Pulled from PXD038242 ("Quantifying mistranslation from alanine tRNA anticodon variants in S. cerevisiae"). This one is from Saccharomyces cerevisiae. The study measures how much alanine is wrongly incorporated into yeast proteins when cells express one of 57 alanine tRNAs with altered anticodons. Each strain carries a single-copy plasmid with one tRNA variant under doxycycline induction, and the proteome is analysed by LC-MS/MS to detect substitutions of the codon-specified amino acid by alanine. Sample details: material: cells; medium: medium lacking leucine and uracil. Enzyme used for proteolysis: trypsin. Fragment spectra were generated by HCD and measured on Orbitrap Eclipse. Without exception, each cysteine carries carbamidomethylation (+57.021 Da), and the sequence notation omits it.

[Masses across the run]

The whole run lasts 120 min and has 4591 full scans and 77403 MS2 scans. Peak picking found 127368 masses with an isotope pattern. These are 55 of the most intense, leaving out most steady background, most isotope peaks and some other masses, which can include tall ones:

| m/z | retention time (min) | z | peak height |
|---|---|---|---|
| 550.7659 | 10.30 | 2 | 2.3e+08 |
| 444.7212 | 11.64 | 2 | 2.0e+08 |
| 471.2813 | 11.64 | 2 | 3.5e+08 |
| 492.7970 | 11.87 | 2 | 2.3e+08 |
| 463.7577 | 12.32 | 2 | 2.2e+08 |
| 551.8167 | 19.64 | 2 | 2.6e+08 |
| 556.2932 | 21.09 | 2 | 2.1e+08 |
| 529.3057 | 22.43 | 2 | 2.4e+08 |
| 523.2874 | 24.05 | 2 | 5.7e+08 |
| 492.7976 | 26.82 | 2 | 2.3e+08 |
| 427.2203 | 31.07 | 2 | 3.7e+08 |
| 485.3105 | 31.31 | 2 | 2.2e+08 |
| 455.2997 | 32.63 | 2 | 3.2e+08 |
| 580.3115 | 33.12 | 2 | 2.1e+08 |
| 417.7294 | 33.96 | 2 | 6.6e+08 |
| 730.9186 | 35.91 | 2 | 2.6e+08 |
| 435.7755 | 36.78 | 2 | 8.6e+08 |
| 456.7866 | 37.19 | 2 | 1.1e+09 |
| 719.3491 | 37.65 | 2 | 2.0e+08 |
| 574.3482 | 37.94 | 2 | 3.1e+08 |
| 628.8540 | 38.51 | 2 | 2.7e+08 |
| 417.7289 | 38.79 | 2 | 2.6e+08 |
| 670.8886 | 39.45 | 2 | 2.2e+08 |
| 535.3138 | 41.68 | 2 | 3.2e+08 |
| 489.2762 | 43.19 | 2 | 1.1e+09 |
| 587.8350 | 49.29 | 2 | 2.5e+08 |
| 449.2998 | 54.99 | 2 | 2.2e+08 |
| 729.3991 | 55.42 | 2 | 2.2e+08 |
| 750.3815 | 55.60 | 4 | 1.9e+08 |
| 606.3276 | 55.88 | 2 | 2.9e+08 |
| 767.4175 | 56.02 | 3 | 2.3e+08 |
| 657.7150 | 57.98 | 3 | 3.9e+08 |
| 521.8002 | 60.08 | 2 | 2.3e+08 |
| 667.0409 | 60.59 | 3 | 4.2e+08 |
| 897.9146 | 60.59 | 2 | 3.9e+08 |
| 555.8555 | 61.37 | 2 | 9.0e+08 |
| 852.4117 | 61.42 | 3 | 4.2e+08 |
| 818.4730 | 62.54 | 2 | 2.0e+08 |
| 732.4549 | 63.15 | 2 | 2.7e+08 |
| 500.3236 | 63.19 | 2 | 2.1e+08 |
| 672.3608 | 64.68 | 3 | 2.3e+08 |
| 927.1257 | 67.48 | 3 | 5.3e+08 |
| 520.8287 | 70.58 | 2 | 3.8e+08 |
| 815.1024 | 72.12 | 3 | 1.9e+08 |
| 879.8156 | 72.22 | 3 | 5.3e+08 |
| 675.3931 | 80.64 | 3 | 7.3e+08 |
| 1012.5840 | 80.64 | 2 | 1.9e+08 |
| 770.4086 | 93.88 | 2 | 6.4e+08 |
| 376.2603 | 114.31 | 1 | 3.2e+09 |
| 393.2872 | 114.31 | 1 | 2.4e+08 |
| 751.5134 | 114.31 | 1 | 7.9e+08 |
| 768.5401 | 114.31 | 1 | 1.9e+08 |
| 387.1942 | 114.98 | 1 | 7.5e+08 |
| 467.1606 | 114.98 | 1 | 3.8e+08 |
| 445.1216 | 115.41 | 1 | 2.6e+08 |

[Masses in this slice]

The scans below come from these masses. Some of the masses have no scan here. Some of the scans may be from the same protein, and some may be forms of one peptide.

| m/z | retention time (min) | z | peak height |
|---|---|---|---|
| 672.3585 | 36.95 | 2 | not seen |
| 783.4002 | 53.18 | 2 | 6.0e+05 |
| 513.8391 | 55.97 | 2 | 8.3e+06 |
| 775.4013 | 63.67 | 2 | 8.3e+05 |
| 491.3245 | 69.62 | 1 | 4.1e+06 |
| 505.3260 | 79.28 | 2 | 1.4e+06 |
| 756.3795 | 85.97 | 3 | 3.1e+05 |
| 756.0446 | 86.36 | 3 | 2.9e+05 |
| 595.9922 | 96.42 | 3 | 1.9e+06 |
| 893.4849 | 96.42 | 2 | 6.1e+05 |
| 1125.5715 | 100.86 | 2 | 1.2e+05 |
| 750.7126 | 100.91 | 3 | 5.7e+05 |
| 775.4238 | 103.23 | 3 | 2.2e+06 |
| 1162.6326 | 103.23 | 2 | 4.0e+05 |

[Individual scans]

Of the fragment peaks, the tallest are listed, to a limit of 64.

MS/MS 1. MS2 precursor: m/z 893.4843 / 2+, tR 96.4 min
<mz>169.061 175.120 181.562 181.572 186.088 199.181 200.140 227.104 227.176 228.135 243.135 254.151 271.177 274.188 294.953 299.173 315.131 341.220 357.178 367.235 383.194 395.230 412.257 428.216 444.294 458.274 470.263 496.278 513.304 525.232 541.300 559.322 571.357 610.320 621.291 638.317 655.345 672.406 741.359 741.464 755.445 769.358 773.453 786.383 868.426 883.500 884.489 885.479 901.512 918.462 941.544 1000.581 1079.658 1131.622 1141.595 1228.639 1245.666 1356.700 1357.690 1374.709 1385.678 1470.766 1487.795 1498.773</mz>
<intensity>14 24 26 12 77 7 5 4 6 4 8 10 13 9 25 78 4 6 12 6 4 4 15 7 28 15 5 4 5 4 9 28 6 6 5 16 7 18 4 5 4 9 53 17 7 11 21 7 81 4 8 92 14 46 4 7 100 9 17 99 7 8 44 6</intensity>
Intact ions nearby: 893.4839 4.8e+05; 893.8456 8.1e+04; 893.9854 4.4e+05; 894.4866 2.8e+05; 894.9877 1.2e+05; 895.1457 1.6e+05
Assignments: y1 +R at 175.12 | y2 +V at 274.19 | y3 +K[+42.0106] at 444.29 | y4 +D at 559.32 | y5 +L at 672.41 | y6 +T at 773.45 | y7 +Q at 901.51 | y8 +V at 1000.58 | y9 +M at 1131.62 | y10 +N at 1245.67 | y11 +E at 1374.71 | y12 +L at 1487.80 | b2 +AN at 186.09 | b3 +I at 299.17 | b4 +L at 412.26 | b5 +E at 541.30 | b6 +N at 655.35 | b7 +M at 786.38 | y6-H2O at 755.45 | y7-H2O at 883.50 | y10-NH3 at 1228.64 | y11-H2O at 1356.70 | y11-NH3 at 1357.69 | y12-NH3 at 1470.77 | b2-NH3 at 169.06 | b4-NH3 at 395.23 | b6-NH3 at 638.32 | b7-NH3 at 769.36 | b8-NH3 at 868.43 | a3 at 271.18 | a5 at 513.30 | int(IL-CO) at 199.18 | int(NI-CO) at 200.14 | int(IL) at 227.18 | int(NI) at 228.14 | int(LE) at 243.14 | int(NIL) at 341.22 | int(LEN) at 357.18 | int(NILE) at 470.26
Best hit: ANILENMVQTLDK[+42.0106]VR [almost certain, 99%]
Source protein: Coatomer subunit beta (SEC26, P41810)

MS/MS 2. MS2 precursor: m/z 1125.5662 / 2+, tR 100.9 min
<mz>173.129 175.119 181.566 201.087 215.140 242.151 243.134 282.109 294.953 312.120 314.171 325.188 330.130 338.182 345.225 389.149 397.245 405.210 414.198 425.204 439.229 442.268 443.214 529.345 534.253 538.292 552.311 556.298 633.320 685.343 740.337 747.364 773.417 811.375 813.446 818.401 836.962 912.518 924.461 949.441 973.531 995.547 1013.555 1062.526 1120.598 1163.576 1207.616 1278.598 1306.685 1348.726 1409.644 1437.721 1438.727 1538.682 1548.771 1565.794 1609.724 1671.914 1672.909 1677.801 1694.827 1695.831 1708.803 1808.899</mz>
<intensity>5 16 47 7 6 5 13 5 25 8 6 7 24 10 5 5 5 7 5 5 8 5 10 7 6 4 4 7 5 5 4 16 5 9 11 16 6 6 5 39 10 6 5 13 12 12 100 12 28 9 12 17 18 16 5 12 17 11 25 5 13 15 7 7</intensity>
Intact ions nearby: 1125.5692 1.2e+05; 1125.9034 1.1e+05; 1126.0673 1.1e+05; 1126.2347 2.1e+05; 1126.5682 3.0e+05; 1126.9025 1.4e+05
Assignments: y1 +R at 175.12 | y2 +Y at 338.18 | y5 +CLE at 740.34 | y6 +A at 811.38 | y7 +L at 924.46 | y10 +PSV at 1207.62 | y11 +V at 1306.69 | y12 +M at 1437.72 | y13 +Q at 1565.79 | y14 +E at 1694.83 | b2 +EA at 201.09 | b3 +E at 330.13 | b4 +L at 443.21 | b5 +L at 556.30 | b6 +E at 685.34 | y14-NH3 at 1677.80 | b3-H2O at 312.12 | b4-H2O at 425.20 | b5-H2O at 538.29 | int(AEL) at 314.17 | int(EQM) at 389.15 | int(PSVL) at 397.25 | y12+i at 1438.73 | y14+i at 1695.83
Best hit: EAELLEQMVPSVLACLEYR [almost certain, 99%]
Source protein: Coatomer subunit beta (SEC26, P41810)

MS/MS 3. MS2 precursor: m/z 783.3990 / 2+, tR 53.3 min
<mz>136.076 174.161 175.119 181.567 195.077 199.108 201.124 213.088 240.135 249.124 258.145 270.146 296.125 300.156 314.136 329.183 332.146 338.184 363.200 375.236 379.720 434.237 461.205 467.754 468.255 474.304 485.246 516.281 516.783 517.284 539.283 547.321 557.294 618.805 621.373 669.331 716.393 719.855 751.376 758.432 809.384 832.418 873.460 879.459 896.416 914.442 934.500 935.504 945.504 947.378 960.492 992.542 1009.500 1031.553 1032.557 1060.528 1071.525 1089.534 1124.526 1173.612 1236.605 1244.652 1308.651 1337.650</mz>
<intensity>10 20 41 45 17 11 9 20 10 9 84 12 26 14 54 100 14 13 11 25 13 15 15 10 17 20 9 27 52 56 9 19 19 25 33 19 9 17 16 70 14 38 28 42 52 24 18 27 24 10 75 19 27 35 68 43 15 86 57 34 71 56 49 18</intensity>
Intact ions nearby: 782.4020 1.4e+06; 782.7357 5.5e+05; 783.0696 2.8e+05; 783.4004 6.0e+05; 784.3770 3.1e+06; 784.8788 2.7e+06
Assignments: y1 +R at 175.12 | y3 +TS at 363.20 | y4 +A at 434.24 | y5 +L at 547.32 | y7 +M[+15.9949]D at 809.38 | y8 +S at 896.42 | y9 +I at 1009.50 | y10 +D at 1124.53 | y12 +AL at 1308.65 | b2 +SK[+42.0106] at 258.15 | b3 +A at 329.18 | b5 +LD at 557.29 | y8-CH4SO at 832.42 | y9-CH4SO at 945.50 | y10-CH4SO at 1060.53 | y11-CH4SO at 1173.61 | y12-CH4SO at 1244.65 | b2-H2O at 240.14 | b5-H2O at 539.28 | int(ALD) at 300.16
Best hit: SK[+42.0106]ALDISM[+15.9949]DLATSR [almost certain, 98%]
Source protein: Coatomer subunit beta (SEC26, P41810)

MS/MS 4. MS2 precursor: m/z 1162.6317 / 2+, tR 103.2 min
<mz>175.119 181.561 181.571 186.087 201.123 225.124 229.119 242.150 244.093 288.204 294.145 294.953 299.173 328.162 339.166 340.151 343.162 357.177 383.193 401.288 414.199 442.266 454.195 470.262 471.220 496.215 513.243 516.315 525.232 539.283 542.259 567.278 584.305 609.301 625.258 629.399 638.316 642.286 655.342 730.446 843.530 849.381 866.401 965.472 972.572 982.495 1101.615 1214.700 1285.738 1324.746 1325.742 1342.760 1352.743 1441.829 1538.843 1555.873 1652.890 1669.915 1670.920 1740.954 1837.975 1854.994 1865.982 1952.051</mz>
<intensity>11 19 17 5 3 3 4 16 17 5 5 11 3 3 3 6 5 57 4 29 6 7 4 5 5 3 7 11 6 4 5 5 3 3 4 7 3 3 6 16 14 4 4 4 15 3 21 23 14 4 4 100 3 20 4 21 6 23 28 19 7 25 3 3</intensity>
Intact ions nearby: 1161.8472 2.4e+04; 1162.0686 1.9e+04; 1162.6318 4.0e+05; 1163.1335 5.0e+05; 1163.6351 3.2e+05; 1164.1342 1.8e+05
Assignments: y1 +R at 175.12 | y2 +L at 288.20 | y3 +I at 401.29 | y4 +D at 516.32 | y5 +L at 629.40 | y6 +T at 730.45 | y7 +L at 843.53 | y8 +E at 972.57 | y9 +E at 1101.62 | y10 +L at 1214.70 | y11 +A at 1285.74 | y12 +G at 1342.76 | y13 +V at 1441.83 | y14 +N at 1555.87 | y15 +N at 1669.92 | y16 +A at 1740.95 | y17 +N at 1854.99 | b2 +IQ at 242.15 | b3 +D at 357.18 | b4 +I at 470.26 | b5 +N at 584.31 | b6 +A at 655.34 | b9 +NNV at 982.50 | y12-H2O at 1324.75 | y12-NH3 at 1325.74 | y14-NH3 at 1538.84 | y15-NH3 at 1652.89 | y17-NH3 at 1837.98 | b2-NH3 at 225.12 | b3-H2O at 339.17 | b3-NH3 at 340.15 | b5-NH3 at 567.28 | b6-NH3 at 638.32 | b8-NH3 at 866.40 | b9-NH3 at 965.47 | a4 at 442.27 | int(NA) at 186.09 | int(DI-CO) at 201.12 | int(DI) at 229.12 | int(QD) at 244.09 | int(INA) at 299.17 | int(NNV) at 328.16 | int(DIN) at 343.16 | int(DINA) at 414.20 | int(QDIN) at 471.22 | y15+i at 1670.92
Best hit: IQDINANNVGALEELTLDILR [almost certain, 99%]
Source protein: Coatomer subunit beta (SEC26, P41810)

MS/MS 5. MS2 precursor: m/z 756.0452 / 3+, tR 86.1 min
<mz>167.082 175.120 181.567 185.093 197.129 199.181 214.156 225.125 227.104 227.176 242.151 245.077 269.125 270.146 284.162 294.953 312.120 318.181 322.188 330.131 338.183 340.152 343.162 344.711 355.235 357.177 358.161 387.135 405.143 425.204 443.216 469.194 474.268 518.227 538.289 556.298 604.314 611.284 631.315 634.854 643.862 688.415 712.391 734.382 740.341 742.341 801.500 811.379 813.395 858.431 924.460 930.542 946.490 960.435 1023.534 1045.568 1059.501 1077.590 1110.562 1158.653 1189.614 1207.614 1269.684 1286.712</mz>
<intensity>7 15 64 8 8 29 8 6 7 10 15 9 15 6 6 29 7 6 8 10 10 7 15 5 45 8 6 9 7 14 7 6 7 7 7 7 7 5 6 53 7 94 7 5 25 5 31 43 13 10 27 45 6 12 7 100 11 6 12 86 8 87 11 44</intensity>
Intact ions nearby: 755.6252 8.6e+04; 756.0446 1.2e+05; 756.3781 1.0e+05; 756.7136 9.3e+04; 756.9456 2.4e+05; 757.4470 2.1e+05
Against scan 2, this peptide measures about 16.00 Da heavier. The peaks in common include that scan's b4, b5, y1, y2, y5, y6, y7 and y10.
Assignments: y1 +R at 175.12 | y2 +Y at 338.18 | y5 +CLE at 740.34 | y6 +A at 811.38 | y7 +L at 924.46 | y8 +V at 1023.53 | y9 +S at 1110.56 | y10 +P at 1207.61 | y10(2+) at 604.31 | b3 +EAE at 330.13 | b4 +L at 443.22 | b5 +L at 556.30 | b7 +EQ at 813.40 | b8 +M[+15.9949] at 960.44 | b9 +V at 1059.50 | y10-H2O at 1189.61 | b3-H2O at 312.12 | b4-H2O at 425.20 | b5-H2O at 538.29 | int(VPS) at 284.16 | int(EQM[+15.9949]-H2O) at 387.14 | int(EQM[+15.9949]) at 405.14 | int(LEQM[+15.9949]) at 518.23
Best hit: EAELLEQM[+15.9949]VPSVLACLEYR [almost certain, 99%]
Source protein: Coatomer subunit beta (SEC26, P41810)

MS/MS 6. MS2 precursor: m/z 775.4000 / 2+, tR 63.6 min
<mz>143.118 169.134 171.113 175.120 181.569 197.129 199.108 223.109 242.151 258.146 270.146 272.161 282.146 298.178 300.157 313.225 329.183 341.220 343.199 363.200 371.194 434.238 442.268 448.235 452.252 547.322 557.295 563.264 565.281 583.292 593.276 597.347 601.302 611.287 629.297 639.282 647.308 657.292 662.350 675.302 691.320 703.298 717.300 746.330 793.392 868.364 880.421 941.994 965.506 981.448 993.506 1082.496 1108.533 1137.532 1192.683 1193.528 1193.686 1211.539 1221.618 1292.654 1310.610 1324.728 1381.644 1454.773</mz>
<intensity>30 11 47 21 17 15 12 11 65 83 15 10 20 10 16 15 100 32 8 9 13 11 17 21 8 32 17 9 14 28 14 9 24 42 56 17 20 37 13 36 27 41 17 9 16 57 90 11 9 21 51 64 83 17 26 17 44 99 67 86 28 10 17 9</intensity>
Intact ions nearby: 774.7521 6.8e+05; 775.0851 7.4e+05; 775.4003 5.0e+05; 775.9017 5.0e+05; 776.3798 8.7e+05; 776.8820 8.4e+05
Against scan 3, this peptide measures about 16.00 Da lighter. The peaks in common include that scan's b2, b3, b5, y1, y3, y4 and y5. Moved by the same mass: scan 3's y7 to 793.39, y8 to 880.42, y9 to 993.51, y10 to 1108.53, y12 to 1292.65.
Assignments: y1 +R at 175.12 | y3 +TS at 363.20 | y4 +A at 434.24 | y5 +L at 547.32 | y6 +D at 662.35 | y7 +M at 793.39 | y8 +S at 880.42 | y9 +I at 993.51 | y10 +D at 1108.53 | y11 +L at 1221.62 | y12 +A at 1292.65 | b2 +SK[+42.0106] at 258.15 | b3 +A at 329.18 | b4 +L at 442.27 | b5 +D at 557.30 | int(ALD) at 300.16 | immonium K(ac) at 143.12
Best hit: SK[+42.0106]ALDISMDLATSR [almost certain, 98%]
Source protein: Coatomer subunit beta (SEC26, P41810)

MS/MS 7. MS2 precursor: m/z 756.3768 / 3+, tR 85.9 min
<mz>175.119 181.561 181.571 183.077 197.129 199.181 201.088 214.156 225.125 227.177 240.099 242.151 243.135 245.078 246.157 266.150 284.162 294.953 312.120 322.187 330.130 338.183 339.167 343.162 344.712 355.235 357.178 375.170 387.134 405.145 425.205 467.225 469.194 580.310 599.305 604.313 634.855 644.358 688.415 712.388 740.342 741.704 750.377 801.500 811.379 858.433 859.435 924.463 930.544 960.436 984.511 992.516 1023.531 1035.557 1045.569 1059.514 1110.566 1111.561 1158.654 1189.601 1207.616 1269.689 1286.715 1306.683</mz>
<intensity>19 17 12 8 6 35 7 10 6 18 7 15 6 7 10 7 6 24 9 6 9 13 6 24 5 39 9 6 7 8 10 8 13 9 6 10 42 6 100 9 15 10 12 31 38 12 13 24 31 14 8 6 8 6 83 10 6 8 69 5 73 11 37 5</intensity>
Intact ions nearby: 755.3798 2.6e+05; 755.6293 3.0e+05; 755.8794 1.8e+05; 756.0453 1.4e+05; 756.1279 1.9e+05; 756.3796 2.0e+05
Assignments: y1 +R at 175.12 | y2 +Y at 338.18 | y3 +E at 467.23 | y4 +L at 580.31 | y5 +C at 740.34 | y6 +A at 811.38 | y7 +L at 924.46 | y8 +V at 1023.53 | y9 +S at 1110.57 | y10 +P at 1207.62 | y10(2+) at 604.31 | y11 +V at 1306.68 | b2 +EA at 201.09 | b3 +E at 330.13 | b8 at 960.44 | b9 +V at 1059.51 | y10-H2O at 1189.60 | b2-H2O at 183.08 | b3-H2O at 312.12 | b4-H2O at 425.21 | int(VPS-H2O) at 266.15 | int(VPS) at 284.16 | int(QM[+15.9949]V) at 375.17 | int(EQM[+15.9949]-H2O) at 387.13 | int(EQM[+15.9949]) at 405.15 | y9+i at 1111.56
Best hit: EAELLEQM[+15.9949]VPSVLACLEYR isolated at M+1 [almost certain, 99%]
Source protein: Coatomer subunit beta (SEC26, P41810)

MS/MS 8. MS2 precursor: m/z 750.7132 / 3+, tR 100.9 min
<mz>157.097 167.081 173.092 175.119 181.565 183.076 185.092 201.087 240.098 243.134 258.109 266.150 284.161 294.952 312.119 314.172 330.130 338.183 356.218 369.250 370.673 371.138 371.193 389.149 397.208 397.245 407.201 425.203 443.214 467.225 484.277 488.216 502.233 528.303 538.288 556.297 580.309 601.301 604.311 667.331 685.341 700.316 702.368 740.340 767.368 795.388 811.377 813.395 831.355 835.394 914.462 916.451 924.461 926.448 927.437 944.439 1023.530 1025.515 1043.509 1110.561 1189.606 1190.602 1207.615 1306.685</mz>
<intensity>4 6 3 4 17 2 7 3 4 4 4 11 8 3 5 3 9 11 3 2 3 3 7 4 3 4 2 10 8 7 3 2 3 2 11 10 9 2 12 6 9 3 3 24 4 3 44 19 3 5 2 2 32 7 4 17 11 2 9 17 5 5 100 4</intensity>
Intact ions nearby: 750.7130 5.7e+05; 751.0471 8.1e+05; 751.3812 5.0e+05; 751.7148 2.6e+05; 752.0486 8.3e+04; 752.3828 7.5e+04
Same neutral mass as scan 2, in a different charge state and at about the same time. Recurring here: that scan's b6, y1, y2, y5, y6, y7, y10 and y11.
Assignments: y1 +R at 175.12 | y2 +Y at 338.18 | y3 +E at 467.23 | y4 +L at 580.31 | y5 +C at 740.34 | y5(2+) at 370.67 | y6 +A at 811.38 | y7 +L at 924.46 | y8 +V at 1023.53 | y9 +S at 1110.56 | y10 +P at 1207.62 | y10(2+) at 604.31 | y11 +V at 1306.69 | y17(2+) at 1025.52 | b2 +EA at 201.09 | b3 +E at 330.13 | b4 +L at 443.21 | b5 +L at 556.30 | b6 +E at 685.34 | b7 +Q at 813.40 | b8 +M at 944.44 | b9 +V at 1043.51 | y10-H2O at 1189.61 | b2-H2O at 183.08 | b3-H2O at 312.12 | b4-H2O at 425.20 | b5-H2O at 538.29 | b6-H2O at 667.33 | b7-H2O at 795.39 | a2 at 173.09 | a5 at 528.30 | a8 at 916.45 | int(PS-CO) at 157.10 | int(PS-H2O) at 167.08 | int(PS) at 185.09 | int(EQ-H2O) at 240.10 | int(EL) at 243.13 | int(EQ) at 258.11 | int(VPS-H2O) at 266.15 | int(VPS) at 284.16 | int(AEL) at 314.17 | int(ELL) at 356.22 | int(EQM-H2O) at 371.14 | int(LEQ) at 371.19 | int(EQM) at 389.15 | int(PSVL) at 397.25 | int(LLEQ) at 484.28 | int(EQMV) at 488.22 | int(LEQM) at 502.23 | y10-H2O+i at 1190.60
Best hit: EAELLEQMVPSVLACLEYR [almost certain, 99%]
Source protein: Coatomer subunit beta (SEC26, P41810)

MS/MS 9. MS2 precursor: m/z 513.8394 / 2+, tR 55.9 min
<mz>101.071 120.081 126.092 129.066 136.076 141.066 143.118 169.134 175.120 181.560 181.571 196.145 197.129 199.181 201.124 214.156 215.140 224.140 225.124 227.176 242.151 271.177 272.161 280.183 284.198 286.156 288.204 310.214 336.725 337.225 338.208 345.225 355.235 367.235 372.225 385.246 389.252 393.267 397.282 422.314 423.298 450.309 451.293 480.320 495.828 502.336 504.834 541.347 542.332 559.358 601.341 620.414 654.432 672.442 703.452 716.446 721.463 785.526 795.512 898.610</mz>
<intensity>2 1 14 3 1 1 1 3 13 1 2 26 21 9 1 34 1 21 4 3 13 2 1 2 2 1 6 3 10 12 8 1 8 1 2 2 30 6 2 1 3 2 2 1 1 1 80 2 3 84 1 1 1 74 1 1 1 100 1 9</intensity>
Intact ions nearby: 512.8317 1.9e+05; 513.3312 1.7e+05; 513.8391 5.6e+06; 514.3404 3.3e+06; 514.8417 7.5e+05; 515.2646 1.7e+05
Assignments: y1 +R at 175.12 | y2 +I at 288.20 | y3 +T at 389.25 | y4 +K[+42.0106] at 559.36 | y4(2+) at 280.18 | y5 +I at 672.44 | y5(2+) at 336.73 | y6 +L at 785.53 | y6(2+) at 393.27 | y7 +L at 898.61 | b2 +QL at 242.15 | b3 +L at 355.24 | y2-NH3 at 271.18 | y3-NH3 at 372.23 | y4-H2O at 541.35 | y4-NH3 at 542.33 | y5-H2O at 654.43 | b2-H2O at 224.14 | b2-NH3 at 225.12 | b3-H2O at 337.23 | b3-NH3 at 338.21 | b4-H2O at 450.31 | b4-NH3 at 451.29 | b5-H2O at 620.41 | b6-H2O at 721.46 | a1 at 101.07 | a2 at 214.16 | precursor-H2O(2+) at 504.83 | int(TI-H2O) at 197.13 | int(LL-CO) at 199.18 | int(TI) at 215.14 | int(LL) at 227.18 | int(K[+42.0106]T) at 272.16 | int(IK[+42.0106]) at 284.20 | int(IK[+42.0106]T-H2O) at 367.24 | int(IK[+42.0106]T) at 385.25 | int(LIK[+42.0106]) at 397.28 | immonium K(ac)-NH3 at 126.09 | immonium K(ac) at 143.12
Best hit: QLLIK[+42.0106]TIR [almost certain, 99%]
Source protein: Coatomer subunit beta (SEC26, P41810)

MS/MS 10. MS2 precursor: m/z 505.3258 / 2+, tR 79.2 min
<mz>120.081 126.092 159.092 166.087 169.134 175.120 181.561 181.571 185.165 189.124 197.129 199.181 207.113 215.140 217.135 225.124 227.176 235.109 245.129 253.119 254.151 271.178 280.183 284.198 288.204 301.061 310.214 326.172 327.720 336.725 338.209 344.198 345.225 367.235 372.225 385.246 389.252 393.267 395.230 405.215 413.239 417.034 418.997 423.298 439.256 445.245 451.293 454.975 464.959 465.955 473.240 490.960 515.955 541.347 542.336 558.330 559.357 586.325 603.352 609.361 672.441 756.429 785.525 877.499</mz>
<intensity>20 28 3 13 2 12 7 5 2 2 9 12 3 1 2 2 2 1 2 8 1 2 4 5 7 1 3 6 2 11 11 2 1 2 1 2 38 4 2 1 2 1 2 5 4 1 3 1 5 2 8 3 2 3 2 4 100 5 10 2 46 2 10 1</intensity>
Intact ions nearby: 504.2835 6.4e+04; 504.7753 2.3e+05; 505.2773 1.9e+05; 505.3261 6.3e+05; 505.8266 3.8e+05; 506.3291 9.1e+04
Relative to scan 9, this peptide measures about 17.03 Da lighter. Shared peaks include scan 9's y2, y3, y4, y4(2+), y5, y5(2+), y6 and y6(2+). Shifted by that mass: scan 9's b2 to 225.12, b3 to 338.21.
Assignments: y1 +R at 175.12 | y2 +I at 288.20 | y3 +T at 389.25 | y4 +K[+42.0106] at 559.36 | y4(2+) at 280.18 | y5 +I at 672.44 | y5(2+) at 336.73 | y6 +L at 785.53 | y6(2+) at 393.27 | b2 +[-17.0265]-QL at 225.12 | b3 +L at 338.21 | b4 +I at 451.29 | y2-NH3 at 271.18 | y3-NH3 at 372.23 | y4-H2O at 541.35 | y4-NH3 at 542.34 | y5-H2O(2+) at 327.72 | b2-H2O at 207.11 | a2 at 197.13 | a3 at 310.21 | a4 at 423.30 | int(LL-CO) at 199.18 | int(TI) at 215.14 | int(LL) at 227.18 | int(IK[+42.0106]) at 284.20 | int(IK[+42.0106]T-H2O) at 367.24 | int(IK[+42.0106]T) at 385.25 | immonium K(ac)-NH3 at 126.09
Best hit: [-17.0265]-QLLIK[+42.0106]TIR [almost certain, 99%]
Source protein: Coatomer subunit beta (SEC26, P41810)

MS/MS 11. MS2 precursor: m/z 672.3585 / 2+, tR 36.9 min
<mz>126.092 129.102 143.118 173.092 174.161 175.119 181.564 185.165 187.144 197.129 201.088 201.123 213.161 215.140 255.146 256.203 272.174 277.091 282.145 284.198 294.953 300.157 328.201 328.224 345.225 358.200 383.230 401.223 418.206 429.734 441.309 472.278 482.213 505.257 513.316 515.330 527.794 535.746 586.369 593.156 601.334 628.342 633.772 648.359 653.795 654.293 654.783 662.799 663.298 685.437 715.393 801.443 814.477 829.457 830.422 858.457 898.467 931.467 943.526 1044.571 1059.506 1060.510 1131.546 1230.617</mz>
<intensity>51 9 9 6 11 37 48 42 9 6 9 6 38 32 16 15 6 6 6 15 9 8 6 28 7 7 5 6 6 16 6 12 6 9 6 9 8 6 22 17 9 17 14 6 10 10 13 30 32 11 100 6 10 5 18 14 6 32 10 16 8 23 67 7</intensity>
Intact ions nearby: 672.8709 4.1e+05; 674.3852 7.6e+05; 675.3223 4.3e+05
Assignments: y1 +R at 175.12 | y2 +K[+42.0106] at 345.23 | y3 +C at 505.26 | y5 +PI at 715.39 | y5(2+) at 358.20 | y6 +D at 830.42 | y7 +T at 931.47 | y8 +E at 1060.51 | y9 +A at 1131.55 | y10 +V at 1230.62 | b2 +IV at 213.16 | b3 +A at 284.20 | y2-NH3 at 328.20 | a2 at 185.17 | a3 at 256.20 | int(AE-CO) at 173.09 | int(AE) at 201.09 | int(VAE-H2O) at 282.15 | int(VAE) at 300.16 | immonium K(ac)-NH3 at 126.09 | immonium K(ac) at 143.12
Best hit: IVAETDPICK[+42.0106]R [almost certain, 99%]
Source protein: Coatomer subunit beta (SEC26, P41810)

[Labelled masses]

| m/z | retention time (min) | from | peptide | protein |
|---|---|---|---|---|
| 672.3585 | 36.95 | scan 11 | IVAETDPICK[+42.0106]R | SEC26 |
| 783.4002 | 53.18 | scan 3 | SK[+42.0106]ALDISM[+15.9949]DLATSR | SEC26 |
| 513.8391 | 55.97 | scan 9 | QLLIK[+42.0106]TIR | SEC26 |
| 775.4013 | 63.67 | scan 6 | SK[+42.0106]ALDISMDLATSR | SEC26 |
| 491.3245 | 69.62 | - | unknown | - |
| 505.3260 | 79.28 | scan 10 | [-17.0265]-QLLIK[+42.0106]TIR | SEC26 |
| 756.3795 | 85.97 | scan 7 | EAELLEQM[+15.9949]VPSVLACLEYR isolated at M+1 | SEC26 |
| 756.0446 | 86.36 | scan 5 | EAELLEQM[+15.9949]VPSVLACLEYR | SEC26 |
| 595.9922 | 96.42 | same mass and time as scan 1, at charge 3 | ANILENMVQTLDK[+42.0106]VR | SEC26 |
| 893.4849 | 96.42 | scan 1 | ANILENMVQTLDK[+42.0106]VR | SEC26 |
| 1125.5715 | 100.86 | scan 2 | EAELLEQMVPSVLACLEYR | SEC26 |
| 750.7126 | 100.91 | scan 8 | EAELLEQMVPSVLACLEYR | SEC26 |
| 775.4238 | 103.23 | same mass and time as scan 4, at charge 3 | IQDINANNVGALEELTLDILR | SEC26 |
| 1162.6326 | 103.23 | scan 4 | IQDINANNVGALEELTLDILR | SEC26 |

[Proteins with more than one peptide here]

- Scans 1, 2, 3, 4, 5, 6, 7, 8, 9, 10 and 11: 6 peptides of Coatomer subunit beta (SEC26, P41810). These scans cover residues 131-149, 183-193, 308-328, 339-352, 382-389 and 437-451 of its 973 residues.